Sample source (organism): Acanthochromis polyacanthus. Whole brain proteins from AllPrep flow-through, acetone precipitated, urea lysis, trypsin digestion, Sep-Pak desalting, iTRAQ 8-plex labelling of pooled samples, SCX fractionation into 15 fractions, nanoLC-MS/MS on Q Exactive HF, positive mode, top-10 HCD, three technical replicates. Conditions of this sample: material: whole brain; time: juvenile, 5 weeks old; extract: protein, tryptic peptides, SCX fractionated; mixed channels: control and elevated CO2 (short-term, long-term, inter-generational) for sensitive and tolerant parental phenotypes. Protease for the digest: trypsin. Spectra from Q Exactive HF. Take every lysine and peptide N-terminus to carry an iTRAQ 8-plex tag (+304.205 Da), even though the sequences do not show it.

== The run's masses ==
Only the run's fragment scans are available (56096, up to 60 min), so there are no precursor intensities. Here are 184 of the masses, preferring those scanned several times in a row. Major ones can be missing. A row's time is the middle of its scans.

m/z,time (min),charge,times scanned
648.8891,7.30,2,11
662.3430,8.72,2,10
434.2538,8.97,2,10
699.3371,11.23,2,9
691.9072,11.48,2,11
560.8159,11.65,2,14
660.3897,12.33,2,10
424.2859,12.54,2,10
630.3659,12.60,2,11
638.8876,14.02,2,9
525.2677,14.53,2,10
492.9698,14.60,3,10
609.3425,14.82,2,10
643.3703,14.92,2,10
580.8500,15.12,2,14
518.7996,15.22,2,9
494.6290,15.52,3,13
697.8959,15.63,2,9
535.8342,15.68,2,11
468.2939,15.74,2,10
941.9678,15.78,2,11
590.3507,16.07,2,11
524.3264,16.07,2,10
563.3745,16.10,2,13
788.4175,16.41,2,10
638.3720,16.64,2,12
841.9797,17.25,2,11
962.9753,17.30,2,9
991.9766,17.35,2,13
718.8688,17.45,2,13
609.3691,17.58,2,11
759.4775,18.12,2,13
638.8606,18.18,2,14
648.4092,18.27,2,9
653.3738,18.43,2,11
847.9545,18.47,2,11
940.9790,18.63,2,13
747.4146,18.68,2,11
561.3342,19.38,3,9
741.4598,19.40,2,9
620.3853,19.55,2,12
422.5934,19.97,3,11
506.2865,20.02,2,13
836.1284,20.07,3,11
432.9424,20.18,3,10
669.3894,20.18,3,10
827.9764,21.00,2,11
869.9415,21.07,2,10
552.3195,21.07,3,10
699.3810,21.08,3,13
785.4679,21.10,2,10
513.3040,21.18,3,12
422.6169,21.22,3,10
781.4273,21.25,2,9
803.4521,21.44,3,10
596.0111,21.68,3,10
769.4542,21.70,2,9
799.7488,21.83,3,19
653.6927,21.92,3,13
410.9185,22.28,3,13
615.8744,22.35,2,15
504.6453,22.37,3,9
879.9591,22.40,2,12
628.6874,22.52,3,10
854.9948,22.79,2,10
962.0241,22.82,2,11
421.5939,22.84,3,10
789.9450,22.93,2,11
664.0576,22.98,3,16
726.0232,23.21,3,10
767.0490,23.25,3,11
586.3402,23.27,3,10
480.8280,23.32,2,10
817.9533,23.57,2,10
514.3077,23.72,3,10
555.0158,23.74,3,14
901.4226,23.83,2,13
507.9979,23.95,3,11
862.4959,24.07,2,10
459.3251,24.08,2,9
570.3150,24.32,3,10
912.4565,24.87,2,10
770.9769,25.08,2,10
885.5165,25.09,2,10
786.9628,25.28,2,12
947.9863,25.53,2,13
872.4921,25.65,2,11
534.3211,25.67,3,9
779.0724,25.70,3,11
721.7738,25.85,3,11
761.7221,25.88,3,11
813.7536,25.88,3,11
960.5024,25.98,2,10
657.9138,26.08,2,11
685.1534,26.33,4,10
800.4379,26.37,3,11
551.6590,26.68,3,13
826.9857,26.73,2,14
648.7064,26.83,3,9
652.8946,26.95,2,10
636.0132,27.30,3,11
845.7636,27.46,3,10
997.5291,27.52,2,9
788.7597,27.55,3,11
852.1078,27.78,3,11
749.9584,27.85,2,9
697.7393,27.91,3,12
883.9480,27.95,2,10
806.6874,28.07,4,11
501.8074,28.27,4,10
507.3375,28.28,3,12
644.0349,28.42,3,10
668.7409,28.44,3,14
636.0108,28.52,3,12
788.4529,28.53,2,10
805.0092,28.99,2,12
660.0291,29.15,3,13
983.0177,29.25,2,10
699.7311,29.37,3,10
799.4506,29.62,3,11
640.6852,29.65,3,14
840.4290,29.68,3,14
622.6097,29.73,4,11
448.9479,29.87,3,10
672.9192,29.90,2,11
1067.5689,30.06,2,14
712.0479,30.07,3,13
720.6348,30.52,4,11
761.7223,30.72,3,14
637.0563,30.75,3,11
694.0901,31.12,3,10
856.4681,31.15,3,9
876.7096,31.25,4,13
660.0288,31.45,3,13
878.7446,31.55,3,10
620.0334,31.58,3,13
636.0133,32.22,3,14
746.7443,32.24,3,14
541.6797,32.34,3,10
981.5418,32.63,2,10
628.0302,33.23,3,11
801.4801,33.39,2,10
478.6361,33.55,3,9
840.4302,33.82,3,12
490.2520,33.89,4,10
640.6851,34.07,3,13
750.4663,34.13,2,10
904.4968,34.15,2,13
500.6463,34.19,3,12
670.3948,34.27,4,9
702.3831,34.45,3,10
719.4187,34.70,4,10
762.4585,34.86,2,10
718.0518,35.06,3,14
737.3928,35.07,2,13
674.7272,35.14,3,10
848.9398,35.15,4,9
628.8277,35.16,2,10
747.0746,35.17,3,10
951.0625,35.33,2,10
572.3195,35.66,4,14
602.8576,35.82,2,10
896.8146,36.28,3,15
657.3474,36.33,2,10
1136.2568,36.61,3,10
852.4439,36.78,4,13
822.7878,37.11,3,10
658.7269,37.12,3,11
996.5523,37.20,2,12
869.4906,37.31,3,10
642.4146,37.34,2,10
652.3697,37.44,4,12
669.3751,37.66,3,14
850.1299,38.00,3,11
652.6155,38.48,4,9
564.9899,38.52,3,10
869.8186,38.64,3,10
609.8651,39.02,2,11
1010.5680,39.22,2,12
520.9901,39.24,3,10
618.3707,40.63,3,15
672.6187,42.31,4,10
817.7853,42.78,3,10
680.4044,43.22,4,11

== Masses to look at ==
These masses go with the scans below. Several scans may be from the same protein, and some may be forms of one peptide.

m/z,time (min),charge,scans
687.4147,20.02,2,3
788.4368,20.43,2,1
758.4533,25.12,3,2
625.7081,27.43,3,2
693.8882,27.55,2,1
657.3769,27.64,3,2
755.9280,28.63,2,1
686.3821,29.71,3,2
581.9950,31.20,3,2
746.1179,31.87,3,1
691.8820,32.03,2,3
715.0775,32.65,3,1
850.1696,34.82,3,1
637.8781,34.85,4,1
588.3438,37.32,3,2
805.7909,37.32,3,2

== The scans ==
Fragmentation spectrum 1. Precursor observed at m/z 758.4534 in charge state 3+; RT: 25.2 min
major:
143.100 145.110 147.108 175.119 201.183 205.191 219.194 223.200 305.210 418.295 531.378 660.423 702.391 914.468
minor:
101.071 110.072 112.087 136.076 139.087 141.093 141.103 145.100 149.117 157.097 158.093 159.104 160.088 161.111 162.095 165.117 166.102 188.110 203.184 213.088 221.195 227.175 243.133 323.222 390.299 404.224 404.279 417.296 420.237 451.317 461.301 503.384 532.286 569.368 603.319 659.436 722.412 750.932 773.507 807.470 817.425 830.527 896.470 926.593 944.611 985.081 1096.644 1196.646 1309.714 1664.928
Peak identities: 175.119 = y1 | 404.224 = y3 | 532.286 = y4 | 603.319 = y5 | 702.391 = y6 | 817.425 = y7 | 914.468 = y8 | 722.412 = y10^2 | 750.932 = y11^2 | 807.470 = y12^2 | 418.295 = b1 | 531.378 = b2 | 660.423 = b3 | 773.507 = b4 | 830.527 = b5 | 158.093 = y1-NH3 | 896.470 = y8-H2O | 390.299 = a1 | 503.384 = a2 | 101.071 = imm(Q) | 112.087 = imm(R-NH3) | 305.210 = intact tag
Peptide: LLELGPKPDVAQQTR
Match probability: 0.99

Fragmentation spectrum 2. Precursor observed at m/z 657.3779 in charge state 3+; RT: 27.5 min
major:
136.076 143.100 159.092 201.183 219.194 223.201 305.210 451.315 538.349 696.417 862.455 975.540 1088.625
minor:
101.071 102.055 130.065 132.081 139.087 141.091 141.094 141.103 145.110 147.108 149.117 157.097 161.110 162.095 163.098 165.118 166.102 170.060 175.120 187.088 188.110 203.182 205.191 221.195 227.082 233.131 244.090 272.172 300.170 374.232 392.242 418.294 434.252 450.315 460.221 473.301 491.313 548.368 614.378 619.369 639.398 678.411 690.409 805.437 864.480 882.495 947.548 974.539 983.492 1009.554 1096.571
Peak identities: 451.315 = y1 | 538.349 = y2 | 639.398 = y3 | 696.417 = y4 | 882.495 = y5 | 392.242 = b1 | 491.313 = b2 | 619.369 = b3 | 690.409 = b4 | 805.437 = b5 | 862.455 = b6 | 975.540 = b7 | 1088.625 = b8 | 678.411 = y4-H2O | 864.480 = y5-H2O | 473.301 = b2-H2O | 947.548 = a7 | 244.090 = internal-ADG | 300.170 = internal-LW | 101.071 = imm(Q) | 159.092 = imm(W) | 305.210 = intact tag
Peptide: SVQADGLLWGTSK
Match probability: 0.99

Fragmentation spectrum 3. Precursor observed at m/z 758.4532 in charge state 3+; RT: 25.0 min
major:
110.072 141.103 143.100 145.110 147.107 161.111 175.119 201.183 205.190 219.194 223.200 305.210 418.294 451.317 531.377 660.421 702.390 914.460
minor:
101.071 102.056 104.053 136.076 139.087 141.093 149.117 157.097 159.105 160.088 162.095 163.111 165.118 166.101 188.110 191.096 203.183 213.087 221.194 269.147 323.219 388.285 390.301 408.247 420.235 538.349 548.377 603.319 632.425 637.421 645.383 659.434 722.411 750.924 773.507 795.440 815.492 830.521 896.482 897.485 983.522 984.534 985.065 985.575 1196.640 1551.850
Same precursor as scan 1 and at about the same time. The peaks in common include scan 1's b4, b5, y1, y5, y6, y8, y10^2 and y11^2.
Peak identities: 175.119 = y1 | 603.319 = y5 | 702.390 = y6 | 914.460 = y8 | 722.411 = y10^2 | 750.924 = y11^2 | 418.294 = b1 | 531.377 = b2 | 660.421 = b3 | 773.507 = b4 | 830.521 = b5 | 390.301 = a1 | 632.425 = a3 | 645.383 = internal-KPD | 101.071 = imm(Q) | 102.056 = imm(E) | 305.210 = intact tag
Peptide: LLELGPKPDVAQQTR
Match probability: 0.99

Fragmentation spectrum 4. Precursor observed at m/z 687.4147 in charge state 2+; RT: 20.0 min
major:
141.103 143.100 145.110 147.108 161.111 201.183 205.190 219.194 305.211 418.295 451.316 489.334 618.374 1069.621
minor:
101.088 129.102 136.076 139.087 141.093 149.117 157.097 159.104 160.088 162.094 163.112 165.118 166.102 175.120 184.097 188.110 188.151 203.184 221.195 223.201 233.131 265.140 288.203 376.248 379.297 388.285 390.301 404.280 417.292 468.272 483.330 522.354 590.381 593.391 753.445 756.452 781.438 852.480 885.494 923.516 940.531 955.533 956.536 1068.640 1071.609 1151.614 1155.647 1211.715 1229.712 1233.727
Peak identities: 451.316 = y1 | 522.354 = y2 | 593.391 = y3 | 756.452 = y4 | 885.494 = y5 | 956.536 = y6 | 418.295 = b1 | 489.334 = b2 | 618.374 = b3 | 781.438 = b4 | 852.480 = b5 | 923.516 = b6 | 390.301 = a1 | 590.381 = a3 | 753.445 = a4 | 136.076 = imm(Y) | 305.211 = intact tag
Peptide: LAEYAAK
Match probability: 0.99

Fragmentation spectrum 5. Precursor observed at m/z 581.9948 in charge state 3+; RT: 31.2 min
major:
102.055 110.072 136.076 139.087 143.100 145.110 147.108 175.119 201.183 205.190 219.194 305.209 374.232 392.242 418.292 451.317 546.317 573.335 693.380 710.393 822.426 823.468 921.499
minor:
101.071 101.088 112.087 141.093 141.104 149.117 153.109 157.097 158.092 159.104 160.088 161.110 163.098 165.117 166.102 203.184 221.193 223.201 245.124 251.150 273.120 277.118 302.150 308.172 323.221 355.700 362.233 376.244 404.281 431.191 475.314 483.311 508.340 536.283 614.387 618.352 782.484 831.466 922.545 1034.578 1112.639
Peak identities: 175.119 = y1 | 573.335 = y5 | 710.393 = y6 | 355.700 = y6^2 | 823.468 = y7 | 922.545 = y8 | 392.242 = b1 | 546.317 = b3 | 693.380 = b4 | 822.426 = b5 | 921.499 = b6 | 1034.578 = b7 | 158.092 = y1-NH3 | 273.120 = y2-NH3 | 251.150 = internal-IH | 277.118 = internal-FE | 302.150 = internal-PGF | 308.172 = internal-IHG | 431.191 = internal-PGFE | 102.055 = imm(E) | 110.072 = imm(H) | 112.087 = imm(R-NH3) | 305.209 = intact tag
Peptide: SPGFEVIHGLLDR
Match probability: 0.99

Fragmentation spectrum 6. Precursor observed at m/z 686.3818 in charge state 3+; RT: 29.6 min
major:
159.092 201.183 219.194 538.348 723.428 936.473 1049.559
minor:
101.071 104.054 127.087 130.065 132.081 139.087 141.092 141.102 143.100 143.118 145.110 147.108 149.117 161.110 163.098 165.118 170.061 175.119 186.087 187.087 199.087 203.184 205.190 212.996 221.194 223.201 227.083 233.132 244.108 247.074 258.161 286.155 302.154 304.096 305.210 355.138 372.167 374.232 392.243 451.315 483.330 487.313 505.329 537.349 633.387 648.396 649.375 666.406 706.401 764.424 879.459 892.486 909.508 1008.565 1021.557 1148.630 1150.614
Peak identities: 451.315 = y1 | 538.348 = y2 | 666.406 = y3 | 723.428 = y4 | 909.508 = y5 | 1008.565 = y6 | 392.243 = b1 | 505.329 = b2 | 633.387 = b3 | 764.424 = b4 | 879.459 = b5 | 936.473 = b6 | 1049.559 = b7 | 1148.630 = b8 | 648.396 = y3-H2O | 649.375 = y3-NH3 | 706.401 = y4-NH3 | 892.486 = y5-NH3 | 487.313 = b2-H2O | 1021.557 = a7 | 186.087 = internal-GQ | 244.108 = internal-WG | 247.074 = internal-MD | 258.161 = internal-VW-CO | 286.155 = internal-VW | 304.096 = internal-MDG | 372.167 = internal-WGQ | 101.071 = imm(Q) | 104.054 = imm(M) | 159.092 = imm(W) | 305.210 = intact tag
Peptide: SIQMDGLVWGQSK
Match probability: 0.99

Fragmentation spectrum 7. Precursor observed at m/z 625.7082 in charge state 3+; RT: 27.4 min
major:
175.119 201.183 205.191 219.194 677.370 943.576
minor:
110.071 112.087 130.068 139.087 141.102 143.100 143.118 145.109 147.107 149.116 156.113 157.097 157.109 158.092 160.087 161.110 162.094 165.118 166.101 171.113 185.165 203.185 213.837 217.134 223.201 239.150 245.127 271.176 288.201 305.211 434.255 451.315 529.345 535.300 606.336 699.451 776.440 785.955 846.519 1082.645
Peak identities: 175.119 = y1 | 288.201 = y2 | 529.345 = y5 | 699.451 = y7 | 846.519 = y8 | 943.576 = y9 | 434.255 = b1 | 535.300 = b2 | 606.336 = b3 | 677.370 = b4 | 776.440 = b5 | 157.109 = y1-H2O | 158.092 = y1-NH3 | 271.176 = y2-NH3 | 1082.645 = y10-NH3 | 785.955 = b13-NH3^2 | 143.118 = internal-AV-CO | 171.113 = internal-AV | 217.134 = internal-PF-CO | 245.127 = internal-PF | 112.087 = imm(R-NH3) | 305.211 = intact tag
Peptide: ETAAVRPFAVAAVLR
Match probability: 0.99

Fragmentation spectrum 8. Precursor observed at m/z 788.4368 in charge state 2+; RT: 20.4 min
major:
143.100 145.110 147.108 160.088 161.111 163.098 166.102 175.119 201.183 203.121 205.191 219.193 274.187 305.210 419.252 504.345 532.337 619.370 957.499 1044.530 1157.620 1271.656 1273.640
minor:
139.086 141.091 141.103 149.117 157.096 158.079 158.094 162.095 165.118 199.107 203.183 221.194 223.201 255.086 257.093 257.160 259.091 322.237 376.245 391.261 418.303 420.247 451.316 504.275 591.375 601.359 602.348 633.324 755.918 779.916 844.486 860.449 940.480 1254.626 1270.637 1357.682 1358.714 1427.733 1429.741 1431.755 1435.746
Peak identities: 175.119 = y1 | 274.187 = y2 | 504.275 = y4 | 633.324 = y5 | 860.449 = y8 | 957.499 = y9 | 1044.530 = y10 | 1157.620 = y11 | 419.252 = b1 | 532.337 = b2 | 619.370 = b3 | 844.486 = b6 | 158.094 = y1-NH3 | 257.160 = y2-NH3 | 940.480 = y9-NH3 | 601.359 = b3-H2O | 602.348 = b3-NH3 | 391.261 = a1 | 504.345 = a2 | 591.375 = a3 | 779.916 = precursor-NH3^2 | 305.210 = intact tag
Peptide: NLSPGAVETEVR
Match probability: 0.99

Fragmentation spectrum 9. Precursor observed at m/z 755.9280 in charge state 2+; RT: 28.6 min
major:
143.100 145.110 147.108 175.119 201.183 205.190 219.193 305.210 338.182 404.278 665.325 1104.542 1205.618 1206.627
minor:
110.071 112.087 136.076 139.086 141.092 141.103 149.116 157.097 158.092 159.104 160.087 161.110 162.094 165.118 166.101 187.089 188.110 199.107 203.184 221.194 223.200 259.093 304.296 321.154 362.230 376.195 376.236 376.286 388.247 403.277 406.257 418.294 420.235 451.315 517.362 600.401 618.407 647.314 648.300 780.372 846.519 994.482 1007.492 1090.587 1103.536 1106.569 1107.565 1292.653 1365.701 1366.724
Peak identities: 175.119 = y1 | 338.182 = y2 | 665.325 = y5 | 994.482 = y8 | 1107.565 = y9 | 404.278 = b1 | 517.362 = b2 | 618.407 = b3 | 846.519 = b5 | 158.092 = y1-NH3 | 321.154 = y2-NH3 | 647.314 = y5-H2O | 648.300 = y5-NH3 | 600.401 = b3-H2O | 376.286 = a1 | 112.087 = imm(R-NH3) | 136.076 = imm(Y) | 305.210 = intact tag
Peptide: VLTIDPTEYR
Match probability: 0.90

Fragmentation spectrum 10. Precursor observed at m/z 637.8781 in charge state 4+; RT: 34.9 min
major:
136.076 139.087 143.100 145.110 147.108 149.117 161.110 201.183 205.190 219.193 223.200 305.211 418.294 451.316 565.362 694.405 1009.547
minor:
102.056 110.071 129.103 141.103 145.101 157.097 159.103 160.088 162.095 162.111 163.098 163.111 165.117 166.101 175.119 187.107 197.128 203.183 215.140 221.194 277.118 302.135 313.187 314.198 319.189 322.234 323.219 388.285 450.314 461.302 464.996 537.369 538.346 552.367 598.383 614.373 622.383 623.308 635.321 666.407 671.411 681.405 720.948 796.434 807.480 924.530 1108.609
Peak identities: 451.316 = y1 | 552.367 = y2 | 681.405 = y3 | 796.434 = y4 | 671.411 = y6^2 | 720.948 = y7^2 | 418.294 = b1 | 565.362 = b2 | 694.405 = b3 | 807.480 = b4 | 1009.547 = b6 | 1108.609 = b7 | 537.369 = a2 | 666.407 = a3 | 302.135 = internal-SDV | 102.056 = imm(E) | 305.211 = intact tag
Peptide: LFEISDVVLKDETK
Match probability: 0.99

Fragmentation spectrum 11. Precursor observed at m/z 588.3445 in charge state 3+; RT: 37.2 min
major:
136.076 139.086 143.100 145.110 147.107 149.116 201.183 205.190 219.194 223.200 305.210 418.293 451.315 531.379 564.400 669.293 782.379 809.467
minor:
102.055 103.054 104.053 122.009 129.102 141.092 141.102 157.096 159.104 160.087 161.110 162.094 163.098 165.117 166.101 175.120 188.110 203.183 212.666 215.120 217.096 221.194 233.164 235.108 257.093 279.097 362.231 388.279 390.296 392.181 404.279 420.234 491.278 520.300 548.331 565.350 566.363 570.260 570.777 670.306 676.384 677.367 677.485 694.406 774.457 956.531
Peak identities: 451.315 = y1 | 565.350 = y2 | 694.406 = y3 | 418.293 = b1 | 531.379 = b2 | 809.467 = b4 | 956.531 = b5 | 548.331 = y2-NH3 | 676.384 = y3-H2O | 677.367 = y3-NH3 | 390.296 = a1 | 392.181 = internal-IYD | 102.055 = imm(E) | 136.076 = imm(Y) | 305.210 = intact tag
Peptide: IIYDFIENK
Match probability: 0.99

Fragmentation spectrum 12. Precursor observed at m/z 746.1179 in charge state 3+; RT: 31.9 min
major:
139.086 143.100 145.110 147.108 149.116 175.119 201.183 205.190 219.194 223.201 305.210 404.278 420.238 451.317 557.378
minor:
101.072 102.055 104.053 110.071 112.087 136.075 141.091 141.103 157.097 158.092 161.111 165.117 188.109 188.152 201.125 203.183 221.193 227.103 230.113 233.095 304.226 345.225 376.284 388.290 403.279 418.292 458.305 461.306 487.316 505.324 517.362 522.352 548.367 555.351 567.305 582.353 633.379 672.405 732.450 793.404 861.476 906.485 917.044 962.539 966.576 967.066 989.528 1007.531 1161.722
Peak identities: 175.119 = y1 | 345.225 = y3 | 458.305 = y4 | 557.378 = y5 | 672.405 = y6 | 1161.722 = y8 | 917.044 = y14^2 | 404.278 = b1 | 505.324 = b2 | 633.379 = b3 | 732.450 = b4 | 962.539 = b6 | 158.092 = y1-NH3 | 487.316 = b2-H2O | 966.576 = b13-NH3^2 | 376.284 = a1 | 101.072 = imm(Q) | 102.055 = imm(E) | 112.087 = imm(R-NH3) | 305.210 = intact tag
Peptide: VTQVTEIGKDVIGLR
Match probability: 0.99

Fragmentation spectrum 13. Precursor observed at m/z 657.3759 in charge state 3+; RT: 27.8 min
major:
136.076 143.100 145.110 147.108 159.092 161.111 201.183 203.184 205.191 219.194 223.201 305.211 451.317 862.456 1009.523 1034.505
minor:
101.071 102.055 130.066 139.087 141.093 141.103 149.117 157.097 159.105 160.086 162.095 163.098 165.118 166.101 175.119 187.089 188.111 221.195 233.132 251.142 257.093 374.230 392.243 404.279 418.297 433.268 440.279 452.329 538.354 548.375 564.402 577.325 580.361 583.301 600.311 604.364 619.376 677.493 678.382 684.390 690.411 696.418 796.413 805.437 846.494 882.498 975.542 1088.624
The same precursor as scan 2 and at about the same time. Shared peaks include scan 2's b5, b6, b7, b8, y1, y2, y4 and y5.
Peak identities: 451.317 = y1 | 538.354 = y2 | 696.418 = y4 | 882.498 = y5 | 392.243 = b1 | 619.376 = b3 | 690.411 = b4 | 805.437 = b5 | 862.456 = b6 | 975.542 = b7 | 1088.624 = b8 | 101.071 = imm(Q) | 159.092 = imm(W) | 305.211 = intact tag
Peptide: SVQADGLLWGTSK
Match probability: 0.99

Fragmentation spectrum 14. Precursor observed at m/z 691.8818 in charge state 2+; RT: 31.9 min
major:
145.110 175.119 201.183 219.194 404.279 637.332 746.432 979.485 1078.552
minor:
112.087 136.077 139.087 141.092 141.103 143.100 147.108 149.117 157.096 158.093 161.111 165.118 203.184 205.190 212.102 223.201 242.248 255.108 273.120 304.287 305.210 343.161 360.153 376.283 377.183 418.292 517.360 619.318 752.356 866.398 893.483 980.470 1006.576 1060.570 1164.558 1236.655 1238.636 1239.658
Peak identities: 175.119 = y1 | 377.183 = y3 | 637.332 = y5 | 752.356 = y6 | 866.398 = y7 | 979.485 = y8 | 404.279 = b1 | 517.360 = b2 | 746.432 = b4 | 1006.576 = b6 | 158.093 = y1-NH3 | 273.120 = y2-NH3 | 360.153 = y3-NH3 | 619.318 = y5-H2O | 376.283 = a1 | 343.161 = internal-LND | 112.087 = imm(R-NH3) | 305.210 = intact tag
Peptide: VLNDFLSDR
Match probability: 0.99

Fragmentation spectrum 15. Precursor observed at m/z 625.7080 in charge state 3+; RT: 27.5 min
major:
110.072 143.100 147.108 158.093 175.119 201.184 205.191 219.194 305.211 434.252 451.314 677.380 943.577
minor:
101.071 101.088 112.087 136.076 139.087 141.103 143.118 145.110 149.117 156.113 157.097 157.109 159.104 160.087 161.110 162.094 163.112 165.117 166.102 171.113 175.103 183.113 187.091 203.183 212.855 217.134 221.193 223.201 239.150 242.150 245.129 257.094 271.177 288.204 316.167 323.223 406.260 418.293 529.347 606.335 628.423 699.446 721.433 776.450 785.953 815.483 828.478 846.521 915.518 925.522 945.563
Same precursor as scan 7 and at about the same time. The peaks in common include scan 7's b4, b5, y1, y2, y5, y7, y8 and y9.
Peak identities: 175.119 = y1 | 288.204 = y2 | 529.347 = y5 | 628.423 = y6 | 699.446 = y7 | 846.521 = y8 | 943.577 = y9 | 721.433 = y14^2 | 434.252 = b1 | 606.335 = b3 | 677.380 = b4 | 776.450 = b5 | 157.109 = y1-H2O | 158.093 = y1-NH3 | 271.177 = y2-NH3 | 915.518 = b6-NH3 | 785.953 = b13-NH3^2 | 406.260 = a1 | 242.150 = internal-AAV | 316.167 = internal-PFA | 112.087 = imm(R-NH3) | 305.211 = intact tag
Peptide: ETAAVRPFAVAAVLR
Match probability: 0.99

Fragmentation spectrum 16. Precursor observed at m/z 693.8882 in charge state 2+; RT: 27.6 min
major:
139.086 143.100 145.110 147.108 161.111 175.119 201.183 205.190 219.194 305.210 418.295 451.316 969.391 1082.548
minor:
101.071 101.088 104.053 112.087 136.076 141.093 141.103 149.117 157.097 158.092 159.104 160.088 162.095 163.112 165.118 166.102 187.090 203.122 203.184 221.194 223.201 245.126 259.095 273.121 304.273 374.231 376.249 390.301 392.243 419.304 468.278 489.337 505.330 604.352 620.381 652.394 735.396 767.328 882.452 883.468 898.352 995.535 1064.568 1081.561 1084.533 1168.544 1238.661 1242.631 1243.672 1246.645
Peak identities: 175.119 = y1 | 604.352 = y5 | 735.396 = y6 | 882.452 = y7 | 995.535 = y8 | 392.243 = b1 | 505.330 = b2 | 652.394 = b3 | 158.092 = y1-NH3 | 245.126 = y2-NH3 | 101.071 = imm(Q) | 104.053 = imm(M) | 112.087 = imm(R-NH3)
Peptide: SLFMQTLSR
Match probability: 0.99

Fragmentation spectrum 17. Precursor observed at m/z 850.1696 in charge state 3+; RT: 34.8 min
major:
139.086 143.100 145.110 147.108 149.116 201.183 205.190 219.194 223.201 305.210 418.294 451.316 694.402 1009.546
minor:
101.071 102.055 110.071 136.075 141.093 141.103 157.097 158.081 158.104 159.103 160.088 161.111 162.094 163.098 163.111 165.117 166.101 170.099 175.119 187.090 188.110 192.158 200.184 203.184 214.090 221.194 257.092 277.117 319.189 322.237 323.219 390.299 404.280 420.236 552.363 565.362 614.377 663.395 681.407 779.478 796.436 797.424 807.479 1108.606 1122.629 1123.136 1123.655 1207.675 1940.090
The same neutral mass as scan 10, in a different charge state and at about the same time. Shared peaks include scan 10's b3, b4, b6, b7, y1, y2, y3 and y4.
Peak identities: 451.316 = y1 | 552.363 = y2 | 681.407 = y3 | 796.436 = y4 | 418.294 = b1 | 565.362 = b2 | 694.402 = b3 | 807.479 = b4 | 1009.546 = b6 | 1108.606 = b7 | 1207.675 = b8 | 663.395 = y3-H2O | 390.299 = a1 | 102.055 = imm(E) | 305.210 = intact tag
Peptide: LFEISDVVLKDETK
Match probability: 0.99

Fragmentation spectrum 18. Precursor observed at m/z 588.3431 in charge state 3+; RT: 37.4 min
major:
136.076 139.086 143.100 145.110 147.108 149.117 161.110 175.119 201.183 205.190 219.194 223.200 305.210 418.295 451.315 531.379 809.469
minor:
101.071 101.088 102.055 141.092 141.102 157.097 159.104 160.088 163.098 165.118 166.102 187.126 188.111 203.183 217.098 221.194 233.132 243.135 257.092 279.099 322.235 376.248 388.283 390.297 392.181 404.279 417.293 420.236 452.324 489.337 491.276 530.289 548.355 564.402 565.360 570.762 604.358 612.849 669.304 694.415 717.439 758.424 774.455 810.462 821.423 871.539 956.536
Same precursor as scan 11 and at about the same time. Shared peaks include scan 11's b1, b2, b4, b5, y1 and y2.
Peak identities: 451.315 = y1 | 565.360 = y2 | 418.295 = b1 | 531.379 = b2 | 809.469 = b4 | 956.536 = b5 | 390.297 = a1 | 392.181 = internal-IYD | 102.055 = imm(E) | 136.076 = imm(Y) | 305.210 = intact tag
Peptide: IIYDFIENK
Match probability: 0.99

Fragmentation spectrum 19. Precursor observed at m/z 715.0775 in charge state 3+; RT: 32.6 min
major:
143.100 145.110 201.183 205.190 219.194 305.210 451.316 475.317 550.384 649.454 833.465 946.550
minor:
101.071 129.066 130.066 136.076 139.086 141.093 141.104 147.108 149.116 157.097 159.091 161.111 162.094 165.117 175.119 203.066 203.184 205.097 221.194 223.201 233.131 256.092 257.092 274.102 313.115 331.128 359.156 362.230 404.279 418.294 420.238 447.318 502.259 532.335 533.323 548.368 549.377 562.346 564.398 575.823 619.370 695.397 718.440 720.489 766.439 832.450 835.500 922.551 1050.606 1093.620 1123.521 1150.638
Peak identities: 451.316 = y1 | 550.384 = y2 | 649.454 = y3 | 720.489 = y4 | 922.551 = y6 | 1050.606 = y8 | 362.230 = b1 | 475.317 = b2 | 562.346 = b3 | 619.370 = b4 | 718.440 = b5 | 833.465 = b6 | 946.550 = b7 | 1093.620 = b8 | 1150.638 = b9 | 447.318 = a2 | 101.071 = internal-GA-CO | 129.066 = internal-GA | 157.097 = internal-GV | 203.066 = internal-SD | 205.097 = internal-FG | 256.092 = internal-ASD-H2O | 274.102 = internal-ASD | 359.156 = internal-SGVD | 305.210 = intact tag
Peptide: GISGVDLFGASDAVVK
Match probability: 0.99

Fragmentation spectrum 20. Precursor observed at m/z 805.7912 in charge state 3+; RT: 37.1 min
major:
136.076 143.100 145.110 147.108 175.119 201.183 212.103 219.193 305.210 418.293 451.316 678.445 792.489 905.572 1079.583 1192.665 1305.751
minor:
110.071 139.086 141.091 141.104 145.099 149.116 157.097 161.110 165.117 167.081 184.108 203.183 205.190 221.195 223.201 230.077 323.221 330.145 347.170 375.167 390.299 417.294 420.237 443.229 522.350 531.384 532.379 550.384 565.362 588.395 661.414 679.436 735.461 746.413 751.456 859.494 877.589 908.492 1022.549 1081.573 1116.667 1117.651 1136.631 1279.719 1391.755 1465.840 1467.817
Peak identities: no assignments
Peptide: none found

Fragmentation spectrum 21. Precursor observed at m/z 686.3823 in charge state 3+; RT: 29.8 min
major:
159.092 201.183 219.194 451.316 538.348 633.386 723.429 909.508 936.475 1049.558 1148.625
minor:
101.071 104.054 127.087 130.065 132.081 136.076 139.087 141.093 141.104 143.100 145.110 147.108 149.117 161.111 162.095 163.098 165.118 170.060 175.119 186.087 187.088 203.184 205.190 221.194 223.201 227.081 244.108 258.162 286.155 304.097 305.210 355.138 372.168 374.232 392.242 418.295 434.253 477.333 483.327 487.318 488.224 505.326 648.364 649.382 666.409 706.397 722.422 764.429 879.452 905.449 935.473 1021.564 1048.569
The same precursor as scan 6 and at about the same time. The peaks in common include that scan's b6, b7, b8, y1, y2, y3, y4 and y5.
Peak identities: 451.316 = y1 | 538.348 = y2 | 666.409 = y3 | 723.429 = y4 | 909.508 = y5 | 392.242 = b1 | 505.326 = b2 | 633.386 = b3 | 764.429 = b4 | 879.452 = b5 | 936.475 = b6 | 1049.558 = b7 | 1148.625 = b8 | 649.382 = y3-NH3 | 706.397 = y4-NH3 | 487.318 = b2-H2O | 477.333 = a2 | 1021.564 = a7 | 186.087 = internal-GQ | 244.108 = internal-WG | 258.162 = internal-VW-CO | 286.155 = internal-VW | 304.097 = internal-MDG | 372.168 = internal-WGQ | 101.071 = imm(Q) | 104.054 = imm(M) | 159.092 = imm(W) | 305.210 = intact tag
Peptide: SIQMDGLVWGQSK
Match probability: 0.99

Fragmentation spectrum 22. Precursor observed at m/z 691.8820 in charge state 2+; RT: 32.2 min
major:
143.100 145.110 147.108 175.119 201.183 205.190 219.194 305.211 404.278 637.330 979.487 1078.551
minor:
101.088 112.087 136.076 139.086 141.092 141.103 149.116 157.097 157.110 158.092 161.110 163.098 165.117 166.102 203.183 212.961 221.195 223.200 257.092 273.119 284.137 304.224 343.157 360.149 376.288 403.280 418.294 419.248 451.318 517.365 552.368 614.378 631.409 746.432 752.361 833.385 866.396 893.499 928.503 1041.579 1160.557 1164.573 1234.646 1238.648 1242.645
Same precursor as scan 14 and at about the same time. Recurring here: that scan's b1, b2, b4, y1, y5, y6, y7 and y8.
Peak identities: 175.119 = y1 | 637.330 = y5 | 752.361 = y6 | 866.396 = y7 | 979.487 = y8 | 404.278 = b1 | 517.365 = b2 | 631.409 = b3 | 746.432 = b4 | 893.499 = b5 | 157.110 = y1-H2O | 158.092 = y1-NH3 | 273.119 = y2-NH3 | 360.149 = y3-NH3 | 614.378 = b3-NH3 | 376.288 = a1 | 112.087 = imm(R-NH3) | 305.211 = intact tag
Peptide: VLNDFLSDR
Match probability: 0.99

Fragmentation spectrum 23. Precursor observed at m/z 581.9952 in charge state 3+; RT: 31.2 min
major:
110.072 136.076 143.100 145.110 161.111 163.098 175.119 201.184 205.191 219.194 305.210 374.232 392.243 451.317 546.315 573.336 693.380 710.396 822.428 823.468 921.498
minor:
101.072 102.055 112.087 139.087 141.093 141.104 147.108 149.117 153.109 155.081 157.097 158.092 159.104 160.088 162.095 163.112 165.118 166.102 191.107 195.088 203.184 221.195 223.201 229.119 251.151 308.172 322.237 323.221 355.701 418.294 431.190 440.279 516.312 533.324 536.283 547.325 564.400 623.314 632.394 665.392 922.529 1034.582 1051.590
Same precursor as scan 5 and at about the same time. Recurring here: scan 5's b5, b6, b7, y1, y5, y6, y6^2 and y7.
Peak identities: 175.119 = y1 | 516.312 = y4 | 573.336 = y5 | 710.396 = y6 | 355.701 = y6^2 | 823.468 = y7 | 1051.590 = y9 | 392.243 = b1 | 546.315 = b3 | 693.380 = b4 | 822.428 = b5 | 921.498 = b6 | 1034.582 = b7 | 158.092 = y1-NH3 | 665.392 = a4 | 155.081 = internal-PG | 195.088 = internal-HG | 229.119 = internal-EV | 251.151 = internal-IH | 308.172 = internal-IHG | 431.190 = internal-PGFE | 102.055 = imm(E) | 110.072 = imm(H) | 112.087 = imm(R-NH3) | 305.210 = intact tag
Peptide: SPGFEVIHGLLDR
Match probability: 0.99

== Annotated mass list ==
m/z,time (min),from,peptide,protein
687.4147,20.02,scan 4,LAEYAAK,Elongation factor 1-beta (A0A3Q1GKY1)
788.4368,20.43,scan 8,NLSPGAVETEVR,Coatomer subunit alpha (A0A3Q1EP41)
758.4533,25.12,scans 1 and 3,LLELGPKPDVAQQTR,Coatomer subunit alpha (A0A3Q1EP41)
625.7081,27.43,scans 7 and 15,ETAAVRPFAVAAVLR,Elongation factor 1-beta (A0A3Q1GKY1)
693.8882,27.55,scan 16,SLFMQTLSR,Coatomer subunit alpha (A0A3Q1EP41)
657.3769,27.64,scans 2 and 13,SVQADGLLWGTSK,a variant or close relative of Elongation factor 1-beta (A0A3Q1GKY1)
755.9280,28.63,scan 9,VLTIDPTEYR,Coatomer subunit alpha (A0A3Q1EP41)
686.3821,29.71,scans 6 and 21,SIQMDGLVWGQSK,a variant or close relative of Elongation factor 1-beta (A0A3Q1GKY1)
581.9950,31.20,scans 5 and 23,SPGFEVIHGLLDR,Elongation factor 1-beta (A0A3Q1GKY1)
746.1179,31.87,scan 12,VTQVTEIGKDVIGLR,Coatomer subunit alpha (A0A3Q1EP41)
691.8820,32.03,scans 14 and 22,VLNDFLSDR,a variant or close relative of Elongation factor 1-beta (A0A3Q1GKY1)
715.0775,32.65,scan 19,GISGVDLFGASDAVVK,Coatomer subunit alpha (A0A3Q1EP41)
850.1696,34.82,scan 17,LFEISDVVLKDETK,Elongation factor 1-beta (A0A3Q1GKY1)
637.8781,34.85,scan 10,LFEISDVVLKDETK,Elongation factor 1-beta (A0A3Q1GKY1)
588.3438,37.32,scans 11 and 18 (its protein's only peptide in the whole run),IIYDFIENK,WASP like actin nucleation promoting factor b (A0A3Q1G8K9) (rests on one peptide)
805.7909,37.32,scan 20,not assigned,-

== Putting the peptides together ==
- Scans 1, 3, 8, 9, 12, 16 and 19: 6 peptides of Coatomer subunit alpha (A0A3Q1EP41). These scans cover residues 171-198, 589-598, 955-963, 1126-1140 and 1201-1215 of its 1222 residues.
- Scans 2, 4, 5, 6, 7, 10, 13, 14, 15, 17, 21, 22 and 23: 7 peptides of Elongation factor 1-beta (A0A3Q1GKY1) or of its close relatives.